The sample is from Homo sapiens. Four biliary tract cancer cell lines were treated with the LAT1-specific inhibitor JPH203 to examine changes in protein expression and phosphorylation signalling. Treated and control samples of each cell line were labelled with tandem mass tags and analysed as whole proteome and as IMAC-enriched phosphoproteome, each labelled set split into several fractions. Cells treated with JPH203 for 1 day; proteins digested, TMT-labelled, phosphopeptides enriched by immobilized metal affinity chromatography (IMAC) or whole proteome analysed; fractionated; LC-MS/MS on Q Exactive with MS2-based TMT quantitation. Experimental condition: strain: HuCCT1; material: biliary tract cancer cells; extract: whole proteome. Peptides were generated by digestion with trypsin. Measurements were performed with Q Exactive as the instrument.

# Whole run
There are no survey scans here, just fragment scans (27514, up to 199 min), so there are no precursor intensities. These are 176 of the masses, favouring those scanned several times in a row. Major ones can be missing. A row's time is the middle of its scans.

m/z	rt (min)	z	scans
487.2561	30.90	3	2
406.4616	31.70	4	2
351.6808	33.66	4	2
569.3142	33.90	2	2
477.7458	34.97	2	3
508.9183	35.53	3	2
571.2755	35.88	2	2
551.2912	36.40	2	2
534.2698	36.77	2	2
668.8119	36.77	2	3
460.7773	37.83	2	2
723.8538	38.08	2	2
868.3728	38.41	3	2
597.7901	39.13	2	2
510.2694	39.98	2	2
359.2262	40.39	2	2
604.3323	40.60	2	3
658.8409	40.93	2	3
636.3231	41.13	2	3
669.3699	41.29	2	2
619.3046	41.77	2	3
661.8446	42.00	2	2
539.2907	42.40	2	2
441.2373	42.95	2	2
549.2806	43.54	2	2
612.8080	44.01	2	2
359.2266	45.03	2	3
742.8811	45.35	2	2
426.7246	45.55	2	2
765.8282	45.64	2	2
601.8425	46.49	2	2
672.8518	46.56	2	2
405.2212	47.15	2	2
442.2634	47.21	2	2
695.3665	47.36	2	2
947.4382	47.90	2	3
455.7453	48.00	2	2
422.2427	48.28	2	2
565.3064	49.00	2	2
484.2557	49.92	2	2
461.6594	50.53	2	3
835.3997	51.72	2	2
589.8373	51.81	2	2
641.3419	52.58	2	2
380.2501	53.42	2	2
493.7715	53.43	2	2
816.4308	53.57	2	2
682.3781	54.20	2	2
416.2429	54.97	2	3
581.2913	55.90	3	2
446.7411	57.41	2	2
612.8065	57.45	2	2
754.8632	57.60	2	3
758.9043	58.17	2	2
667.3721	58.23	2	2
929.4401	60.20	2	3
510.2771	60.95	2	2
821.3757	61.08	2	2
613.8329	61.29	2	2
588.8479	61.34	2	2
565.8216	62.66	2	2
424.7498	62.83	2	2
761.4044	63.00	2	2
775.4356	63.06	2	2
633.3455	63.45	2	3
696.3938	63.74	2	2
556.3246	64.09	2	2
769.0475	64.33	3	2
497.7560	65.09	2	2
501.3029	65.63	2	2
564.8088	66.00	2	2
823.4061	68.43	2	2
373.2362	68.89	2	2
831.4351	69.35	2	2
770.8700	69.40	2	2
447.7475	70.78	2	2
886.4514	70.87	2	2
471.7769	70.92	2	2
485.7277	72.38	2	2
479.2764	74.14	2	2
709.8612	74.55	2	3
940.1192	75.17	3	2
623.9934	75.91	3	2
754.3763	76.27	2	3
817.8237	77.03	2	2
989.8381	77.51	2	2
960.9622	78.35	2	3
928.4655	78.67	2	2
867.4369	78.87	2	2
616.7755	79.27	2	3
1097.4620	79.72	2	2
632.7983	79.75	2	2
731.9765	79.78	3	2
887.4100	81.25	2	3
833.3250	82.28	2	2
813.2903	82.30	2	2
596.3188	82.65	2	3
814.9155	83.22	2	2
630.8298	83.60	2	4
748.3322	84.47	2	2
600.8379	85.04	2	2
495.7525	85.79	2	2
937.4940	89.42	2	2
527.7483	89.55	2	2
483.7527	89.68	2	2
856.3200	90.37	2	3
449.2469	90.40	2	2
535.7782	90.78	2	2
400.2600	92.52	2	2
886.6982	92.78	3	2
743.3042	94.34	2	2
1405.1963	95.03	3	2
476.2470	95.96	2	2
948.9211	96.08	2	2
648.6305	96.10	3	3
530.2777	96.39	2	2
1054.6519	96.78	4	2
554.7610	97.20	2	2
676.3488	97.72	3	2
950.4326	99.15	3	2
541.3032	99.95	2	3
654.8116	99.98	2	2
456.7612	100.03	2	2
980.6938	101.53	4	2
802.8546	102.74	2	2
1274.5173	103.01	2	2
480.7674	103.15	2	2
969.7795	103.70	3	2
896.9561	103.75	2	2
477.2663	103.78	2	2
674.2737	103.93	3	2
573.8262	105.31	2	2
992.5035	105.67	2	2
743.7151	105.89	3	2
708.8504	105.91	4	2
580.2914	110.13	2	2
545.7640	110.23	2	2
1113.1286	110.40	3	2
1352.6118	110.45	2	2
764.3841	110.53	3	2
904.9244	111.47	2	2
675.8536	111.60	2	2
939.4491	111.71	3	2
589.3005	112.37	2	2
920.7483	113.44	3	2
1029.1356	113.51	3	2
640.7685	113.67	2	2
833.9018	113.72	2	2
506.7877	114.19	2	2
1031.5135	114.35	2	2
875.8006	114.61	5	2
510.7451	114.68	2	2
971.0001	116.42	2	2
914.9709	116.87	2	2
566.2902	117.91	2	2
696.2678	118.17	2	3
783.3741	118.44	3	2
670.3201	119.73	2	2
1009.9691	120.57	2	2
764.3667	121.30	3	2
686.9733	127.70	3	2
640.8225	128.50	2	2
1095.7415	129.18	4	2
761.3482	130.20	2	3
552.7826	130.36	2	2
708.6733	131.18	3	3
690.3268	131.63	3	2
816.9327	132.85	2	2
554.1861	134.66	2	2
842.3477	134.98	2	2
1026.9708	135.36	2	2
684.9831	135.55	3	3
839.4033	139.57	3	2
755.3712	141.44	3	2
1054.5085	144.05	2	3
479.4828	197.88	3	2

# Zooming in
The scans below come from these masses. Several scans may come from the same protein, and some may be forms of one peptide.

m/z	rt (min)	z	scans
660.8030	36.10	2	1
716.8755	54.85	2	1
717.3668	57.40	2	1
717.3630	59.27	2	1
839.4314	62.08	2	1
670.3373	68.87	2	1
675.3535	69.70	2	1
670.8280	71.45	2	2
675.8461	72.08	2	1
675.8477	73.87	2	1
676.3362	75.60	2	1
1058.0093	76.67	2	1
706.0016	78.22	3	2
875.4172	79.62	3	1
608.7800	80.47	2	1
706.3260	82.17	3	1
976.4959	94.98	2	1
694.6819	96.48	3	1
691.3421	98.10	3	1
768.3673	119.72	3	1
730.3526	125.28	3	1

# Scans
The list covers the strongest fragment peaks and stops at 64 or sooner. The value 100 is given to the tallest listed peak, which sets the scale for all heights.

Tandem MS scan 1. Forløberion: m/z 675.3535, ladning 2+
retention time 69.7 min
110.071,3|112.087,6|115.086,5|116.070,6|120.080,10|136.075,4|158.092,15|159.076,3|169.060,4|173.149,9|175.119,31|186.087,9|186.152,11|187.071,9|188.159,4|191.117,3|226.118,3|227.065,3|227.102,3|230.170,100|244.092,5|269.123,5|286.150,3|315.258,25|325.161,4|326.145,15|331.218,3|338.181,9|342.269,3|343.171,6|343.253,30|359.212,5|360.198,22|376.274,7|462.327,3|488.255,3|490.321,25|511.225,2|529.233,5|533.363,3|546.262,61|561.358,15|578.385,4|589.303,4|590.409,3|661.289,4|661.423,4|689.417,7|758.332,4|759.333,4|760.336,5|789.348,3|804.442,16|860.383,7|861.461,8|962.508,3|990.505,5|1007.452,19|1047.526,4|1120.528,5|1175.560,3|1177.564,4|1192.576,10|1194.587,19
Rank 1: [TMT6plex]-IFAQDGEGQR
Match confidence: 0.99
From: Filamin-B (FLNB, O75369)
Annotation: 175.119 (y1); 360.198 (y3); 546.262 (y5); 661.289 (y6); 789.348 (y7); 860.383 (y8); 1007.452 (y9); 343.253 (b1); 490.321 (b2); 561.358 (b3); 689.417 (b4); 804.442 (b5); 861.461 (b6); 990.505 (b7); 1047.526 (b8); 158.092 (y1-NH3); 286.150 (y2-NH3); 343.171 (y3-NH3); 529.233 (y5-NH3); 315.258 (a1); 462.327 (a2); 533.363 (a3); 661.423 (a4); 962.508 (a7); 159.076 (internal-GE-CO); 169.060 (internal-GE-H2O); 186.087 (internal-GQ); 187.071 (internal-GE); 244.092 (internal-QD); 112.087 (R-NH3 immonium); 120.080 (F immonium); 230.170 (intact tag)

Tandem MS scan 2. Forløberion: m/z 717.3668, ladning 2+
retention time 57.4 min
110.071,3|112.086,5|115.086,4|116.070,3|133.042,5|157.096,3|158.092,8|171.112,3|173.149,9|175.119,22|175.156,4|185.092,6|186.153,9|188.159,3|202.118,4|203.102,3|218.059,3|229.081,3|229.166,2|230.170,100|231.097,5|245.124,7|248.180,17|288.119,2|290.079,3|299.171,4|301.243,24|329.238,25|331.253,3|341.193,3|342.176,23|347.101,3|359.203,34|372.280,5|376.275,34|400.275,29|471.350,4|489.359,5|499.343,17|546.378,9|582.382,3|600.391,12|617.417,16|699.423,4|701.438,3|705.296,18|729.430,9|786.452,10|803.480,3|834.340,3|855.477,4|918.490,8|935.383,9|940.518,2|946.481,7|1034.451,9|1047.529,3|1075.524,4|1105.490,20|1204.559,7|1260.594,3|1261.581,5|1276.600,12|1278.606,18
Rank 1: [TMT6plex]-VAVTEGC[Carbamidomethyl]Q[Deamidated]PSR
Match confidence: 0.99
From: Filamin-B (FLNB, O75369)
Annotation: 175.119 (y1); 359.203 (y3); 705.296 (y6); 834.340 (y7); 935.383 (y8); 1034.451 (y9); 1105.490 (y10); 329.238 (b1); 400.275 (b2); 499.343 (b3); 600.391 (b4); 729.430 (b5); 786.452 (b6); 946.481 (b7); 1075.524 (b8); 158.092 (y1-NH3); 245.124 (y2-NH3); 341.193 (y3-H2O); 342.176 (y3-NH3); 582.382 (b4-H2O); 301.243 (a1); 372.280 (a2); 471.350 (a3); 701.438 (a5); 918.490 (a7); 1047.529 (a8); 157.096 (internal-PS-CO); 171.112 (internal-AV); 185.092 (internal-PS); 203.102 (internal-TE-CO); 218.059 (internal-GC[Carbamidomethyl]); 231.097 (internal-TE); 288.119 (internal-TEG); 290.079 (internal-C[Carbamidomethyl]Q[Deamidated]); 347.101 (internal-EGC[Carbamidomethyl]); 112.086 (R-NH3 immonium); 133.042 (C(cam) immonium); 230.170 (intact tag)

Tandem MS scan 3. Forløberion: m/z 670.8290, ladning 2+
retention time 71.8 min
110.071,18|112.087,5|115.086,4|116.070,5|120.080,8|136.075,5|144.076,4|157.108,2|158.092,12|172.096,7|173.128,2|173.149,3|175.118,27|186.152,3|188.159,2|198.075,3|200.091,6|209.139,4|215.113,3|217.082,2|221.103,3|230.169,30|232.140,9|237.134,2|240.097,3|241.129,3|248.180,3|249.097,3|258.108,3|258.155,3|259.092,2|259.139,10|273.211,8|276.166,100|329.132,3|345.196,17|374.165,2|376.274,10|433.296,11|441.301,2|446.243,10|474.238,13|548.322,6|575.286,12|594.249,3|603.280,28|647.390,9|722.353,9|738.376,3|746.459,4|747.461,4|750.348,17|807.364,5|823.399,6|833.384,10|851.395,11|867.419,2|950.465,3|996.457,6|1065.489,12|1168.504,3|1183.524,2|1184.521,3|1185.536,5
Rank 1: [TMT6plex]-DQ[Deamidated]EFTVDTR
Match confidence: 0.99
From: Filamin-B (FLNB, O75369)
Annotation: 175.118 (y1); 276.166 (y2); 738.376 (y6); 867.419 (y7); 996.457 (y8); 345.196 (b1); 474.238 (b2); 603.280 (b3); 750.348 (b4); 851.395 (b5); 950.465 (b6); 1065.489 (b7); 157.108 (y1-H2O); 158.092 (y1-NH3); 258.155 (y2-H2O); 259.139 (y2-NH3); 374.165 (y3-NH3); 833.384 (b5-H2O); 446.243 (a2); 575.286 (a3); 722.353 (a4); 823.399 (a5); 217.082 (internal-DT); 259.092 (internal-Q[Deamidated]E); 112.087 (R-NH3 immonium); 120.080 (F immonium); 230.169 (intact tag)

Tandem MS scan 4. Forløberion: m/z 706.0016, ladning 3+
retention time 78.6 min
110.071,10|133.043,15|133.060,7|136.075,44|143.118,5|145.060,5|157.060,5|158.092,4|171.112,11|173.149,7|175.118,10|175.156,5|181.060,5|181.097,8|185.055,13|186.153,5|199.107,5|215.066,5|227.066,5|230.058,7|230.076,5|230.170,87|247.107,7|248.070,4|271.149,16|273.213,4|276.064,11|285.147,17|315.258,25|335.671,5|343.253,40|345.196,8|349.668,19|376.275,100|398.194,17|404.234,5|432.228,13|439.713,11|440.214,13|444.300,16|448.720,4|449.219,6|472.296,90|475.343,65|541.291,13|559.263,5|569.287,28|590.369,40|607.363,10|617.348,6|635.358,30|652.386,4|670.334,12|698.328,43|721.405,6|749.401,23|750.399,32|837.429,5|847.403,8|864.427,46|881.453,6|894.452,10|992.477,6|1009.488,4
Rank 1: [TMT6plex]-IEYNDQN[Deamidated]DGSC[Carbamidomethyl]DVK[TMT6plex]
Match confidence: 0.90
Runners-up: [TMT6plex]-IEYNDQ[Deamidated]NDGSC[Carbamidomethyl]DVK[TMT6plex], 0.05
The peaks do not settle the modification site.
From: Filamin-B (FLNB, O75369)
Annotation under the best match: 376.275 (y1); 475.343 (y2); 590.369 (y3); 750.399 (y4); 837.429 (y5); 894.452 (y6); 1009.488 (y7); 343.253 (b1); 472.296 (b2); 635.358 (b3); 749.401 (b4); 864.427 (b5); 992.477 (b6); 617.348 (b3-H2O); 847.403 (b5-NH3); 315.258 (a1); 444.300 (a2); 607.363 (a3); 721.405 (a4); 145.060 (internal-GS); 230.058 (internal-SC[Carbamidomethyl]-H2O); 230.076 (internal-ND); 248.070 (internal-SC[Carbamidomethyl]); 276.064 (internal-C[Carbamidomethyl]D); 133.043 (C(cam) immonium); 136.075 (Y immonium); 230.170 (intact tag)

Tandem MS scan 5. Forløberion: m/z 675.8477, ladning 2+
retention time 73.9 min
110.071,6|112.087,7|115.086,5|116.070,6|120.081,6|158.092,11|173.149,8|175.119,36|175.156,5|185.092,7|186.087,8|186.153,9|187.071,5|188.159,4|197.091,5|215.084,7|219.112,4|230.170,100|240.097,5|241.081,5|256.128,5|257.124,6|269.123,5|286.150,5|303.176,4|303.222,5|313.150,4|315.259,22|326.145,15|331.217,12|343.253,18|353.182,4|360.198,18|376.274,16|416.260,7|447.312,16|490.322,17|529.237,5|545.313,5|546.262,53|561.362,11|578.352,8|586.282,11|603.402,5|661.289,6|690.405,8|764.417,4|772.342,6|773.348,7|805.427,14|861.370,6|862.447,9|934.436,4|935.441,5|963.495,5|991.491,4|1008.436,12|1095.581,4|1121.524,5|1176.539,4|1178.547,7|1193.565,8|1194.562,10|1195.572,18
Against scan 1, the neutral mass is about 0.99 Da heavier. The peaks in common include scan 1's b1, b2, b3, y1, y3, y5 and y6. Moved by the same mass: that scan's b4 to 690.405, b5 to 805.427, b6 to 862.447, b7 to 991.491, y8 to 861.370.
Rank 1: [TMT6plex]-IFAQ[Deamidated]DGEGQR
Match confidence: 0.99
From: Filamin-B (FLNB, O75369)
Annotation: 175.119 (y1); 303.176 (y2); 360.198 (y3); 546.262 (y5); 661.289 (y6); 861.370 (y8); 1008.436 (y9); 343.253 (b1); 490.322 (b2); 561.362 (b3); 690.405 (b4); 805.427 (b5); 862.447 (b6); 991.491 (b7); 158.092 (y1-NH3); 286.150 (y2-NH3); 529.237 (y5-NH3); 315.259 (a1); 963.495 (a7); 112.087 (R-NH3 immonium); 120.081 (F immonium); 230.170 (intact tag)

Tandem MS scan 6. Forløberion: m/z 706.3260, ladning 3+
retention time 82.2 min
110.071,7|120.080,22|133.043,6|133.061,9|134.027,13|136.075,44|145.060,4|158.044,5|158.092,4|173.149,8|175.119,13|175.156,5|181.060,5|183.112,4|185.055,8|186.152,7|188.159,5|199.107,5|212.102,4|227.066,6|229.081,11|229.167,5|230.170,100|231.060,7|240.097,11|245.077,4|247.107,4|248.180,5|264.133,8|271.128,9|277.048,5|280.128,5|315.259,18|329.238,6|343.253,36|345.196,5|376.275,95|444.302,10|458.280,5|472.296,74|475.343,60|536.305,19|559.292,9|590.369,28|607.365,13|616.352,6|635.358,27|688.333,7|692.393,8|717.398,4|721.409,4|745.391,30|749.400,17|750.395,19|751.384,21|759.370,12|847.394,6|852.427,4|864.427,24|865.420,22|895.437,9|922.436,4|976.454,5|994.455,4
Rank 1: [TMT6plex]-IEYNDQ[Deamidated]N[Deamidated]DGSC[Carbamidomethyl]DVK[TMT6plex]
Match confidence: 0.45
Runners-up: [TMT6plex]-IEYNDQN[Deamidated]DGSC[Carbamidomethyl]DVK[TMT6plex] selected as M+1, 0.15; other, 0.40
Deamidation and a 13C precursor both add about 1 Da.
From: Filamin-B (FLNB, O75369), if the peptide is right
Annotation under the best match: 376.275 (y1); 475.343 (y2); 590.369 (y3); 750.395 (y4); 343.253 (b1); 472.296 (b2); 635.358 (b3); 749.400 (b4); 864.427 (b5); 847.394 (b5-NH3); 315.259 (a1); 444.302 (a2); 607.365 (a3); 721.409 (a4); 145.060 (internal-GS); 231.060 (internal-N[Deamidated]D); 245.077 (internal-DQ[Deamidated]); 133.043 (C(cam) immonium); 136.075 (Y immonium); 230.170 (intact tag)

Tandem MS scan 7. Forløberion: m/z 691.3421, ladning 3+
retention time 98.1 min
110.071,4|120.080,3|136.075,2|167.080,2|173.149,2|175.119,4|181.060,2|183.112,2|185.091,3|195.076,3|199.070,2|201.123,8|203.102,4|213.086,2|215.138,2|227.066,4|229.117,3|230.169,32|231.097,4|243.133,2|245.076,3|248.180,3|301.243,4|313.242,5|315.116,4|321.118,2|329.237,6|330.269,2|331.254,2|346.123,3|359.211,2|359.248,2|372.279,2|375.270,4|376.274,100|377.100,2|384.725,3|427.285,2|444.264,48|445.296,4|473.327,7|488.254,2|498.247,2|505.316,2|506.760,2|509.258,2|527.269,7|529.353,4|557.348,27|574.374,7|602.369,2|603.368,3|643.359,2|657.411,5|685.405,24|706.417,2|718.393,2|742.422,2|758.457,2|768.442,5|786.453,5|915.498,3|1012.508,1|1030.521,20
Rank 1: [TMT6plex]-VDIQTEDLEDGTC[Trioxidation]K[TMT6plex]
Match confidence: 0.90
From: Filamin-B (FLNB, O75369)
Annotation: 376.274 (y1); 527.269 (y2); 329.237 (b1); 444.264 (b2); 557.348 (b3); 685.405 (b4); 786.453 (b5); 915.498 (b6); 1030.521 (b7); 359.248 (y1-NH3); 509.258 (y2-H2O); 768.442 (b5-H2O); 1012.508 (b7-H2O); 301.243 (a1); 529.353 (a3); 657.411 (a4); 758.457 (a5); 201.123 (internal-DI-CO); 203.102 (internal-TE-CO); 213.086 (internal-TE-H2O); 215.138 (internal-LE-CO); 227.066 (internal-ED-H2O); 229.117 (internal-DI); 231.097 (internal-TE); 243.133 (internal-LE); 245.076 (internal-ED); 346.123 (internal-TED); 230.169 (intact tag)

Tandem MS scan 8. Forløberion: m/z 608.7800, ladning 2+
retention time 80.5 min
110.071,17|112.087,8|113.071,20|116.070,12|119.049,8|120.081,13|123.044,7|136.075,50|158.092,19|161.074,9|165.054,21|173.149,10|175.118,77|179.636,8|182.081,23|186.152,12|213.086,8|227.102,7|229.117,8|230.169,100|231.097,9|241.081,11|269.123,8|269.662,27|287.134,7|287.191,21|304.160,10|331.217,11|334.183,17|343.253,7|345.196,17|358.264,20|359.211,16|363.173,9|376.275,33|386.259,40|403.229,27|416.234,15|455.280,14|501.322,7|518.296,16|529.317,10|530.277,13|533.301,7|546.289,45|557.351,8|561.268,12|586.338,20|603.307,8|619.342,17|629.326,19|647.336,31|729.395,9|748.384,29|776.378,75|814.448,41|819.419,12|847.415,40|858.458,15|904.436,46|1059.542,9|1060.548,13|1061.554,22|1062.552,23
Rank 1: unidentified

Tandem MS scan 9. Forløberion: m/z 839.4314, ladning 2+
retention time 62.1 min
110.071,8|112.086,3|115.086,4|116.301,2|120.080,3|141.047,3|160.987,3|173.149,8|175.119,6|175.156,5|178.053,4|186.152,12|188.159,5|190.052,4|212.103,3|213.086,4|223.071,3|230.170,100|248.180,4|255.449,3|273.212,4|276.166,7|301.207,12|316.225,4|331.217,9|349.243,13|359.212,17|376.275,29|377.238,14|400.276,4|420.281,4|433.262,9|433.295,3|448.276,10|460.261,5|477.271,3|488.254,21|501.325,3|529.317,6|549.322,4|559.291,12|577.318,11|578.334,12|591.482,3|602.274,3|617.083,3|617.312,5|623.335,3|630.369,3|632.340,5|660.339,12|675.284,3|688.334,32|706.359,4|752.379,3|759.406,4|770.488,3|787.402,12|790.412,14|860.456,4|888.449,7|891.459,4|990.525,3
Rank 1: [TMT6plex]-EEAQ[Deamidated]VTPDSDK[TMT6plex]
Match confidence: 0.99
From: Filamin-B (FLNB, O75369)
Annotation: 376.275 (y1); 578.334 (y3); 790.412 (y5); 891.459 (y6); 990.525 (y7); 359.212 (b1); 488.254 (b2); 559.291 (b3); 688.334 (b4); 787.402 (b5); 888.449 (b6); 331.217 (a1); 460.261 (a2); 660.339 (a4); 759.406 (a5); 860.456 (a6); 230.170 (intact tag)

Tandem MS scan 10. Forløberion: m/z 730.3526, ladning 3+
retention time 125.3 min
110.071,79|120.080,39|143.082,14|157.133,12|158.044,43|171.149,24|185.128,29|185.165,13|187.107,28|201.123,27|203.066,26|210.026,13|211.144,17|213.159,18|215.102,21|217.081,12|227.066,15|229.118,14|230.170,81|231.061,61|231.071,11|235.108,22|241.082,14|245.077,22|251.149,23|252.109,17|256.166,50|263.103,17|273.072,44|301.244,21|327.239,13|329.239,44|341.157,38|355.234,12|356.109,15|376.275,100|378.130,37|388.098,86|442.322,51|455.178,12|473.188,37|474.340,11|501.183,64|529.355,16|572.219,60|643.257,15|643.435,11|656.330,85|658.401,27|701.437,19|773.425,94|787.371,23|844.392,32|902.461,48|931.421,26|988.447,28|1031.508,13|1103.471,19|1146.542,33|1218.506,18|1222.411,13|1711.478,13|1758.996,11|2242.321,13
Rank 1: [TMT6plex]-VLSEDEEDVDFDIIHNA
Match confidence: 0.99
From: Filamin-B (FLNB, O75369)
Annotation: 341.157 (y3); 329.239 (b1); 442.322 (b2); 529.355 (b3); 658.401 (b4); 773.425 (b5); 902.461 (b6); 1031.508 (b7); 1146.542 (b8); 301.244 (a1); 378.130 (internal-DFD); 473.188 (internal-EEDV); 110.071 (H immonium); 120.080 (F immonium); 230.170 (intact tag)

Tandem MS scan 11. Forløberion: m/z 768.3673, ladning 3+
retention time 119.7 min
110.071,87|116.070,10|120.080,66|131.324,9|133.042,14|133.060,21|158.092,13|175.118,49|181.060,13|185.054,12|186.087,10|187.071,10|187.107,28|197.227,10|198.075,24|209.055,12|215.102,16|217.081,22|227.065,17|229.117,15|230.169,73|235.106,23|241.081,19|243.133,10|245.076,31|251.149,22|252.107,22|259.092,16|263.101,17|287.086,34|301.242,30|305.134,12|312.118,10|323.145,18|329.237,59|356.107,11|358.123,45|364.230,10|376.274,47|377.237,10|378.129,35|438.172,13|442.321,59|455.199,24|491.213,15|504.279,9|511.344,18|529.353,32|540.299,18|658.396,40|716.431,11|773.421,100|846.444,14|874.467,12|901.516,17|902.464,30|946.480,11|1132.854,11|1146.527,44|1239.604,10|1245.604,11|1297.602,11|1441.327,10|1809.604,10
Compared with scan 10, this peptide measures about 114.04 Da heavier. Recurring here: that scan's b1, b2, b3, b4, b5, b6 and b8. Shifted by that mass: that scan's y3 to 455.199 (y4 here).
Rank 1: [TMT6plex]-VLSEDEEDVDFDIIHNAN
Match confidence: 0.99
From: Filamin-B (FLNB, O75369)
Annotation: 133.060 (y1); 455.199 (y4); 329.237 (b1); 442.321 (b2); 529.353 (b3); 658.396 (b4); 773.421 (b5); 902.464 (b6); 1146.527 (b8); 1245.604 (b9); 186.087 (y2-H2O); 187.071 (y2-NH3); 438.172 (y4-NH3); 511.344 (b3-H2O); 301.242 (a1); 874.467 (a6); 187.107 (internal-DV-CO); 215.102 (internal-DV); 217.081 (internal-SE); 227.065 (internal-ED-H2O); 229.117 (internal-DI); 235.106 (internal-DF-CO); 241.081 (internal-EE-H2O); 245.076 (internal-ED); 251.149 (internal-IH); 252.107 (internal-HN); 259.092 (internal-EE); 263.101 (internal-DF); 323.145 (internal-HNA); 364.230 (internal-IIH); 378.129 (internal-DFD); 491.213 (internal-DFDI); 110.071 (H immonium); 120.080 (F immonium); 230.169 (intact tag)

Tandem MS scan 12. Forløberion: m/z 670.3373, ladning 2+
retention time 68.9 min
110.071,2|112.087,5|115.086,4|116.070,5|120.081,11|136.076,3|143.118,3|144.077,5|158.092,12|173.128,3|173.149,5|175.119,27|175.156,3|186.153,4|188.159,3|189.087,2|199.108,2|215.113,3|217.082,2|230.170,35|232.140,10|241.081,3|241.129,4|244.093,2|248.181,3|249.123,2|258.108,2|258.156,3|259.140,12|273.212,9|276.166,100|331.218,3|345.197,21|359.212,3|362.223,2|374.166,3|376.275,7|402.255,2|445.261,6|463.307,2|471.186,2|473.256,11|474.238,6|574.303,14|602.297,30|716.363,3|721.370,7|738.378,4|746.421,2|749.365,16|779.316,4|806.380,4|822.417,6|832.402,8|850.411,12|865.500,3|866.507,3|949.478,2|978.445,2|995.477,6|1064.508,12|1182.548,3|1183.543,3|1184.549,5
Against scan 3, this peptide measures about 0.98 Da lighter. The peaks in common include that scan's b1, y1, y2 and y6. Moved by the same mass: scan 3's b2 to 473.256, b3 to 602.297, b4 to 749.365, b5 to 850.411, b6 to 949.478.
Rank 1: [TMT6plex]-DQEFTVDTR
Match confidence: 0.99
From: Filamin-B (FLNB, O75369)
Annotation: 175.119 (y1); 276.166 (y2); 738.378 (y6); 995.477 (y8); 345.197 (b1); 473.256 (b2); 602.297 (b3); 749.365 (b4); 850.411 (b5); 949.478 (b6); 1064.508 (b7); 158.092 (y1-NH3); 258.156 (y2-H2O); 259.140 (y2-NH3); 374.166 (y3-NH3); 978.445 (y8-NH3); 832.402 (b5-H2O); 445.261 (a2); 574.303 (a3); 721.370 (a4); 822.417 (a5); 189.087 (internal-DT-CO); 217.082 (internal-DT); 249.123 (internal-FT); 258.108 (internal-QE); 112.087 (R-NH3 immonium); 120.081 (F immonium); 230.170 (intact tag)

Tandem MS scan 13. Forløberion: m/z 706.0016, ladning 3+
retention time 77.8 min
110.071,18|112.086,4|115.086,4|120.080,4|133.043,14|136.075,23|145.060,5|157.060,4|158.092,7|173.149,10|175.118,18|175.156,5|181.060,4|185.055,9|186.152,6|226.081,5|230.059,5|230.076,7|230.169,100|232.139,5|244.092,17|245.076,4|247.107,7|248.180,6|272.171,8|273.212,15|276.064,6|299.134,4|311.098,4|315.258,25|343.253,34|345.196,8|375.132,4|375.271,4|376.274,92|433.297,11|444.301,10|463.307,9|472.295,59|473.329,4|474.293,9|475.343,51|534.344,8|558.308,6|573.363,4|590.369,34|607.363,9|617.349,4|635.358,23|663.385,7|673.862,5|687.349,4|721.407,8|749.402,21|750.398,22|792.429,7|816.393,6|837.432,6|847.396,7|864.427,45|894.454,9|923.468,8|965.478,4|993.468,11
Same precursor as scan 4. A modification may sit on another residue here, which would move the fragments between the two sites. Shared peaks include that scan's b4, b5, y1, y2, y3, y4, y5 and y6.
Rank 1: [TMT6plex]-IEYNDQ[Deamidated]NDGSC[Carbamidomethyl]DVK[TMT6plex]
Match confidence: 0.85
Runners-up: [TMT6plex]-IEYNDQN[Deamidated]DGSC[Carbamidomethyl]DVK[TMT6plex], 0.10
The peaks do not settle the modification site.
From: Filamin-B (FLNB, O75369)
Annotation under the best match: 376.274 (y1); 475.343 (y2); 590.369 (y3); 750.398 (y4); 837.432 (y5); 894.454 (y6); 343.253 (b1); 472.295 (b2); 635.358 (b3); 749.402 (b4); 864.427 (b5); 993.468 (b6); 617.349 (b3-H2O); 847.396 (b5-NH3); 315.258 (a1); 444.301 (a2); 607.363 (a3); 721.407 (a4); 965.478 (a6); 145.060 (internal-GS); 230.076 (internal-ND); 244.092 (internal-Q[Deamidated]N); 245.076 (internal-DQ[Deamidated]); 276.064 (internal-C[Carbamidomethyl]D); 375.132 (internal-C[Carbamidomethyl]DV); 133.043 (C(cam) immonium); 136.075 (Y immonium); 230.169 (intact tag)

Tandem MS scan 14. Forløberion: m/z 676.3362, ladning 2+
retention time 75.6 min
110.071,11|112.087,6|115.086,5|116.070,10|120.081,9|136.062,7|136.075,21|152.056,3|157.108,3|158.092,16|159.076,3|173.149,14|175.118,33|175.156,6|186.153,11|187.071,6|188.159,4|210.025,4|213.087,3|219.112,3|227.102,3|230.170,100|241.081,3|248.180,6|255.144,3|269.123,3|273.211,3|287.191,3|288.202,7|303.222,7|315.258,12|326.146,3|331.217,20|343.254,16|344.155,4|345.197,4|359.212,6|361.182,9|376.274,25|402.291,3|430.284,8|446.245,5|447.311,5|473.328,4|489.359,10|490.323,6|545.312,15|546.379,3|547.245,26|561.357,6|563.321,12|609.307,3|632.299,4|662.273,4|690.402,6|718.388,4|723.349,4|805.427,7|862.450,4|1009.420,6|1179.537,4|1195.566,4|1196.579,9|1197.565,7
Against scan 5, this peptide measures about 0.98 Da heavier. The peaks in common include scan 5's b1, b2, b3, b4, b5, b6 and y1. Shifted by that mass: scan 5's y3 to 361.182, y5 to 547.245, y6 to 662.273, y9 to 1009.420.
Rank 1: [TMT6plex]-IFAQ[Deamidated]DGEGQ[Deamidated]R
Match confidence: 0.99
From: Filamin-B (FLNB, O75369)
Annotation: 175.118 (y1); 361.182 (y3); 547.245 (y5); 662.273 (y6); 1009.420 (y9); 343.254 (b1); 490.323 (b2); 561.357 (b3); 690.402 (b4); 805.427 (b5); 862.450 (b6); 157.108 (y1-H2O); 158.092 (y1-NH3); 344.155 (y3-NH3); 315.258 (a1); 112.087 (R-NH3 immonium); 120.081 (F immonium); 230.170 (intact tag)

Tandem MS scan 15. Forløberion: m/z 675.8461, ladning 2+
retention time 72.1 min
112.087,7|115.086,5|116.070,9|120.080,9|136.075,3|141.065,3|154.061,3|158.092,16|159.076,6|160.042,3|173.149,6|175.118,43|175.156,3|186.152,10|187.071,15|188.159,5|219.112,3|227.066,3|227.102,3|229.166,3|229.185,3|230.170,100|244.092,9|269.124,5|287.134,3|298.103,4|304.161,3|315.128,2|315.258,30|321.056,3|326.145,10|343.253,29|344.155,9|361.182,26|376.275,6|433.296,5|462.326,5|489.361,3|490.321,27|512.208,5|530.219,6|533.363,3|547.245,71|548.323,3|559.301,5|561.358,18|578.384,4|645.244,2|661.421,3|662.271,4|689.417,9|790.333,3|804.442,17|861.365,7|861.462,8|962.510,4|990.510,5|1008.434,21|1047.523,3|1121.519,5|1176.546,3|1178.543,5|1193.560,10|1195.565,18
Same precursor as scan 5, but 2 min earlier. A modification may sit on another residue here, which would move the fragments between the two sites. Shared peaks include that scan's b1, b2, b3, y1, y8 and y9.
Rank 1: [TMT6plex]-IFAQDGEGQ[Deamidated]R
Match confidence: 0.99
From: Filamin-B (FLNB, O75369)
Annotation: 175.118 (y1); 304.161 (y2); 361.182 (y3); 547.245 (y5); 662.271 (y6); 790.333 (y7); 861.365 (y8); 1008.434 (y9); 343.253 (b1); 490.321 (b2); 561.358 (b3); 689.417 (b4); 804.442 (b5); 861.462 (b6); 990.510 (b7); 1047.523 (b8); 158.092 (y1-NH3); 287.134 (y2-NH3); 344.155 (y3-NH3); 530.219 (y5-NH3); 645.244 (y6-NH3); 315.258 (a1); 462.326 (a2); 533.363 (a3); 661.421 (a4); 962.510 (a7); 159.076 (internal-GE-CO); 187.071 (internal-GE); 219.112 (internal-FA); 244.092 (internal-QD); 315.128 (internal-AQD); 112.087 (R-NH3 immonium); 120.080 (F immonium); 230.170 (intact tag)

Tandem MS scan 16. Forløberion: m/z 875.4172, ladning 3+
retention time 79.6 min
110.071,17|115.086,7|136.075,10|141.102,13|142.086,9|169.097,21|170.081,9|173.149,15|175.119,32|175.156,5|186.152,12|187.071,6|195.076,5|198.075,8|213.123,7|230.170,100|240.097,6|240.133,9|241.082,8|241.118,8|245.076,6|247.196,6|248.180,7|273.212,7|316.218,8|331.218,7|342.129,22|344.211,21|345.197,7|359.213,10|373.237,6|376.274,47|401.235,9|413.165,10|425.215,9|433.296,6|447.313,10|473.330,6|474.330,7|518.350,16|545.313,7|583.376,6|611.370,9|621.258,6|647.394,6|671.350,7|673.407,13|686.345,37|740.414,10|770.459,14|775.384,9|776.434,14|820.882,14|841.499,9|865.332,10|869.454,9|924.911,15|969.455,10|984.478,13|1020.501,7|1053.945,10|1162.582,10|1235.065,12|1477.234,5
Rank 1: [TMT6plex]-NGPLEEDGERYDEDEEAAK[TMT6plex]
Match confidence: 0.99
From: Glycogen [starch] synthase, muscle (GYS1, P13807)
Annotation: 376.274 (y1); 447.313 (y2); 518.350 (y3); 647.394 (y4); 776.434 (y5); 1020.501 (y7); 820.882 (y12++); 344.211 (b1); 401.235 (b2); 611.370 (b4); 740.414 (b5); 869.454 (b6); 984.478 (b7); 924.911 (b14++); 1053.945 (b16++); 316.218 (a1); 373.237 (a2); 583.376 (a4); 136.075 (Y immonium); 230.170 (intact tag)

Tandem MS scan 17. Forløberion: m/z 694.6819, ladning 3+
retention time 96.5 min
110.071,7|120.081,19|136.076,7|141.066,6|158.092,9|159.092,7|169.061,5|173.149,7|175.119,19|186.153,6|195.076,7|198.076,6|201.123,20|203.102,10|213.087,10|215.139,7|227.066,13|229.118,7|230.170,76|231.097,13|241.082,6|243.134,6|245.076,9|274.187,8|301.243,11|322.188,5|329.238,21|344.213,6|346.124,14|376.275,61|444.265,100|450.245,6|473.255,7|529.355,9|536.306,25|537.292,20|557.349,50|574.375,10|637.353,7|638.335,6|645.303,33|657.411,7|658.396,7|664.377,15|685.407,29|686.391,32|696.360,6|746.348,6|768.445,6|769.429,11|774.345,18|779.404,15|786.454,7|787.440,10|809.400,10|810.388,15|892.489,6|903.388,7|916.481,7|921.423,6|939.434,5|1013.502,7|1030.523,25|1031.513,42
Compared with scan 7, this peptide measures about 10.02 Da heavier. Recurring here: that scan's b1, b2, b3 and y1.
Rank 1: [TMT6plex]-VDIQ[Deamidated]TEDLEDGTC[Carbamidomethyl]K[TMT6plex]
Match confidence: 0.60
Runners-up: other, 0.40
From: Filamin-B (FLNB, O75369), if the peptide is right
Annotation: 376.275 (y1); 536.306 (y2); 637.353 (y3); 809.400 (y5); 329.238 (b1); 444.265 (b2); 557.349 (b3); 686.391 (b4); 787.440 (b5); 916.481 (b6); 1031.513 (b7); 921.423 (y6-NH3); 769.429 (b5-H2O); 1013.502 (b7-H2O); 301.243 (a1); 529.355 (a3); 658.396 (a4); 201.123 (internal-DI-CO); 203.102 (internal-Q[Deamidated]T-CO); 213.087 (internal-Q[Deamidated]T-H2O); 215.139 (internal-IQ[Deamidated]-CO); 227.066 (internal-ED-H2O); 229.118 (internal-DI); 231.097 (internal-Q[Deamidated]T); 243.134 (internal-IQ[Deamidated]); 245.076 (internal-ED); 346.124 (internal-TED); 230.170 (intact tag)

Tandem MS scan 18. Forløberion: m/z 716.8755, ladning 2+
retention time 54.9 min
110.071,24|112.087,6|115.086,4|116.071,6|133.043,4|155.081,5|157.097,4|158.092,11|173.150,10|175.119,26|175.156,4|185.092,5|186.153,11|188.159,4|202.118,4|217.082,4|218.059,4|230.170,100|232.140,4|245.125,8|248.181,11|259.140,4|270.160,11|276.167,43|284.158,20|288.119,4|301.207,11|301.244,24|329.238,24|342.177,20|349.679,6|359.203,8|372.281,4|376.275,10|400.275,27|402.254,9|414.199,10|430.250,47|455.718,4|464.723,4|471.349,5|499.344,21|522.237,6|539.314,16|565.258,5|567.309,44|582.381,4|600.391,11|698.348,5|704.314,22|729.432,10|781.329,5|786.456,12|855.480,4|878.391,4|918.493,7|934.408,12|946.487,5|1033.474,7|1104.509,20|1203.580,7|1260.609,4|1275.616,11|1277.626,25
Compared with scan 2, the neutral mass is about 0.98 Da lighter. Recurring here: scan 2's b2, b3, b4, b5, b6, b7, y1 and y3. Shifted by that mass: that scan's y6 to 704.314, y8 to 934.408, y9 to 1033.474, y10 to 1104.509.
Rank 1: [TMT6plex]-VAVTEGC[Carbamidomethyl]QPSR
Match confidence: 0.99
From: Filamin-B (FLNB, O75369)
Annotation: 175.119 (y1); 359.203 (y3); 704.314 (y6); 934.408 (y8); 1033.474 (y9); 1104.509 (y10); 329.238 (b1); 400.275 (b2); 499.344 (b3); 600.391 (b4); 729.432 (b5); 786.456 (b6); 946.487 (b7); 158.092 (y1-NH3); 245.125 (y2-NH3); 342.177 (y3-NH3); 582.381 (b4-H2O); 301.244 (a1); 372.281 (a2); 471.349 (a3); 918.493 (a7); 288.119 (internal-TEG); 112.087 (R-NH3 immonium); 133.043 (C(cam) immonium); 230.170 (intact tag)

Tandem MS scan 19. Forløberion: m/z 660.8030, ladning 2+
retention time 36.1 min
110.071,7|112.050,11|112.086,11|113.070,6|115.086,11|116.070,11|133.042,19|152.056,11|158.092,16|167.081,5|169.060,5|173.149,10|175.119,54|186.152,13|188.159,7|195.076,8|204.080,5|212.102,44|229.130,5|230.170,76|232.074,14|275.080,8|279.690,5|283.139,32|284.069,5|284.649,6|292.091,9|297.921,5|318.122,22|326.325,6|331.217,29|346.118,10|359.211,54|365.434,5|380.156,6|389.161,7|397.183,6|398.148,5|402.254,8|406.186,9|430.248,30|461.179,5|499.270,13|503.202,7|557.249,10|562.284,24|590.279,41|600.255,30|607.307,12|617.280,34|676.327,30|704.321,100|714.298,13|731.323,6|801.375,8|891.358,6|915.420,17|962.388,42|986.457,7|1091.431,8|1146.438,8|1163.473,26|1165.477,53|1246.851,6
Rank 1: [TMT6plex]-EAC[Carbamidomethyl]NPNAC[Carbamidomethyl]R
Match confidence: 0.99
From: Filamin-B (FLNB, O75369) (or a close relative)
Annotation: 175.119 (y1); 406.186 (y3); 617.280 (y5); 731.323 (y6); 891.358 (y7); 962.388 (y8); 359.211 (b1); 430.248 (b2); 590.279 (b3); 704.321 (b4); 801.375 (b5); 915.420 (b6); 986.457 (b7); 158.092 (y1-NH3); 318.122 (y2-NH3); 389.161 (y3-NH3); 503.202 (y4-NH3); 600.255 (y5-NH3); 714.298 (y6-NH3); 331.217 (a1); 402.254 (a2); 562.284 (a3); 676.327 (a4); 204.080 (internal-AC[Carbamidomethyl]-CO); 212.102 (internal-NP); 232.074 (internal-AC[Carbamidomethyl]); 275.080 (internal-C[Carbamidomethyl]N); 283.139 (internal-PNA); 346.118 (internal-AC[Carbamidomethyl]N); 397.183 (internal-NPNA); 112.086 (R-NH3 immonium); 133.042 (C(cam) immonium); 230.170 (intact tag)

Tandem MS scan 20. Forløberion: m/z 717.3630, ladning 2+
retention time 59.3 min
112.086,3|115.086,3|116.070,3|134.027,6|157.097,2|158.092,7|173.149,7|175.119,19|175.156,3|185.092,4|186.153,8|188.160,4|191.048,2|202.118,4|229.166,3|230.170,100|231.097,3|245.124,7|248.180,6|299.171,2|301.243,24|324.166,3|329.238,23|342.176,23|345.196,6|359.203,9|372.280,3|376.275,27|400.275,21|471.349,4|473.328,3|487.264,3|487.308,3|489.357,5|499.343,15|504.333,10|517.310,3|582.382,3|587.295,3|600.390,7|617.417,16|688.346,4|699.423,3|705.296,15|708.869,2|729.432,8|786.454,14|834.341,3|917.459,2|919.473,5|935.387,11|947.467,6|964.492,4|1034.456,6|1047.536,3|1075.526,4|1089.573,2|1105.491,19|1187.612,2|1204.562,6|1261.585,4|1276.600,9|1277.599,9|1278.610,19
Same precursor as scan 2, but 2 min later. Recurring here: scan 2's b8, y1, y3, y6, y7, y8, y9 and y10.
Rank 1: [TMT6plex]-VAVTEGC[Carbamidomethyl]Q[Deamidated]PSR
Match confidence: 0.85
Runners-up: other, 0.15
From: Filamin-B (FLNB, O75369)
Annotation: 175.119 (y1); 359.203 (y3); 705.296 (y6); 834.341 (y7); 935.387 (y8); 1034.456 (y9); 1105.491 (y10); 329.238 (b1); 400.275 (b2); 499.343 (b3); 600.390 (b4); 729.432 (b5); 786.454 (b6); 1075.526 (b8); 158.092 (y1-NH3); 245.124 (y2-NH3); 342.176 (y3-NH3); 582.382 (b4-H2O); 301.243 (a1); 372.280 (a2); 471.349 (a3); 1047.536 (a8); 157.097 (internal-PS-CO); 185.092 (internal-PS); 231.097 (internal-TE); 112.086 (R-NH3 immonium); 230.170 (intact tag)

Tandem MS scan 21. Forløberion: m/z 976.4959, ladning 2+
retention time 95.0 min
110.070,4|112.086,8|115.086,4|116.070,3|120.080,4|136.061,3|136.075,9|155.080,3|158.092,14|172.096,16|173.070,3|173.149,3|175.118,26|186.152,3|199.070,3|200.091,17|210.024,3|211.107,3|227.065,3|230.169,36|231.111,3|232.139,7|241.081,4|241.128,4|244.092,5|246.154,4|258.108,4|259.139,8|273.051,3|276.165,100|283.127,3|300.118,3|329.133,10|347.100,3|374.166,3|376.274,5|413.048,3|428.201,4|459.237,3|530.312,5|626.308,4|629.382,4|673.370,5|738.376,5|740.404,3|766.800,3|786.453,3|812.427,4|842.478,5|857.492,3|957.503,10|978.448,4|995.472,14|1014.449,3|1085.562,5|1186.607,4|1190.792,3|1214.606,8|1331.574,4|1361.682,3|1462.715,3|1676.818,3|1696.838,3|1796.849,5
Compared with scan 12, the neutral mass is about 612.32 Da heavier. Recurring here: that scan's y1, y2, y6 and y8. Shifted by that mass: that scan's b1 to 957.503 (b6 here), b2 to 1085.562 (b7 here), b3 to 1214.606 (b8 here), b4 to 1361.682 (b9 here), b5 to 1462.715 (b10 here).
Rank 1: [TMT6plex]-VEVGK[Succinyl]DQEFTVDTR
Match confidence: 0.90
From: Filamin-B (FLNB, O75369)
Annotation: 175.118 (y1); 276.165 (y2); 738.376 (y6); 995.472 (y8); 842.478 (b5); 957.503 (b6); 1085.562 (b7); 1214.606 (b8); 1361.682 (b9); 1462.715 (b10); 1676.818 (b12); 158.092 (y1-NH3); 259.139 (y2-NH3); 374.166 (y3-NH3); 978.448 (y8-NH3); 1186.607 (a8); 244.092 (internal-DQ); 258.108 (internal-QE); 112.086 (R-NH3 immonium); 120.080 (F immonium); 230.169 (intact tag)

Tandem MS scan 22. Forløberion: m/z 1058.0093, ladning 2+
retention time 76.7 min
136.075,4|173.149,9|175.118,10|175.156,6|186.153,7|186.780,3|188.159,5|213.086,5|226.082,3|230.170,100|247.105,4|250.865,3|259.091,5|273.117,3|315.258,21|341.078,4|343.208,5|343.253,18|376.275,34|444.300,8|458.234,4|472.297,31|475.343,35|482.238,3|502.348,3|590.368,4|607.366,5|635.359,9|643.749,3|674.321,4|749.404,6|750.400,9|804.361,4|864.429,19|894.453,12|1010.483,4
Against scan 4, this peptide measures about 0.98 Da lighter. Shared peaks include that scan's b3, b4, b5, y1, y2, y3, y4 and y6.
Rank 1: [TMT6plex]-IEYNDQNDGSC[Carbamidomethyl]DVK[TMT6plex]
Match confidence: 0.99
From: Filamin-B (FLNB, O75369)
Annotation: 376.275 (y1); 475.343 (y2); 590.368 (y3); 750.400 (y4); 894.453 (y6); 343.253 (b1); 472.297 (b2); 635.359 (b3); 749.404 (b4); 864.429 (b5); 315.258 (a1); 444.300 (a2); 607.366 (a3); 136.075 (Y immonium); 230.170 (intact tag)

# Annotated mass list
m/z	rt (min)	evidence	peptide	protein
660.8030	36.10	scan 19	[TMT6plex]-EAC[Carbamidomethyl]NPNAC[Carbamidomethyl]R	FLNB (or a close relative)
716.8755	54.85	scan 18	[TMT6plex]-VAVTEGC[Carbamidomethyl]QPSR	FLNB
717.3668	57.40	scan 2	[TMT6plex]-VAVTEGC[Carbamidomethyl]Q[Deamidated]PSR	FLNB
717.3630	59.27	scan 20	[TMT6plex]-VAVTEGC[Carbamidomethyl]Q[Deamidated]PSR	FLNB
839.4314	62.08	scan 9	[TMT6plex]-EEAQ[Deamidated]VTPDSDK[TMT6plex]	FLNB
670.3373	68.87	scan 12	[TMT6plex]-DQEFTVDTR	FLNB
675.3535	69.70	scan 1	[TMT6plex]-IFAQDGEGQR	FLNB
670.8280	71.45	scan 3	[TMT6plex]-DQ[Deamidated]EFTVDTR	FLNB
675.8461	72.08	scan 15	[TMT6plex]-IFAQDGEGQ[Deamidated]R	FLNB
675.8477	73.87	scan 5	[TMT6plex]-IFAQ[Deamidated]DGEGQR	FLNB
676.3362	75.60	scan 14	[TMT6plex]-IFAQ[Deamidated]DGEGQ[Deamidated]R	FLNB
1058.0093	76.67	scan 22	[TMT6plex]-IEYNDQNDGSC[Carbamidomethyl]DVK[TMT6plex]	FLNB
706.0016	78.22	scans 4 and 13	[TMT6plex]-IEYNDQN[Deamidated]DGSC[Carbamidomethyl]DVK[TMT6plex] (site uncertain)	FLNB
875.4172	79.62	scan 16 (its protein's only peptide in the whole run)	[TMT6plex]-NGPLEEDGERYDEDEEAAK[TMT6plex]	GYS1 (rests on one peptide)
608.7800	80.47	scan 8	unknown	-
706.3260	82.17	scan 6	[TMT6plex]-IEYNDQ[Deamidated]N[Deamidated]DGSC[Carbamidomethyl]DVK[TMT6plex] (only a guess)	FLNB, if the peptide is right
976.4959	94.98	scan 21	[TMT6plex]-VEVGK[Succinyl]DQEFTVDTR	FLNB
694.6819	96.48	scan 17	[TMT6plex]-VDIQ[Deamidated]TEDLEDGTC[Carbamidomethyl]K[TMT6plex] (uncertain)	FLNB, if the peptide is right
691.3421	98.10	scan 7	[TMT6plex]-VDIQTEDLEDGTC[Trioxidation]K[TMT6plex]	FLNB
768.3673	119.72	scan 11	[TMT6plex]-VLSEDEEDVDFDIIHNAN	FLNB
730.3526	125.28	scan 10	[TMT6plex]-VLSEDEEDVDFDIIHNA	FLNB

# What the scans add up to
- Scans 1, 2, 3, 4, 5, 7, 9, 10, 11, 12, 13, 14, 15, 18, 19, 20, 21 and 22: 10 peptides of Filamin-B (FLNB, O75369). These scans cover residues 301-311, 448-456, 594-607, 682-691, 787-804, 956-969, 1320-1330 and 2045-2058 of its 2602 residues. 1 of the peptides could also come from a close relative. Scans 6 and 17 may belong here too.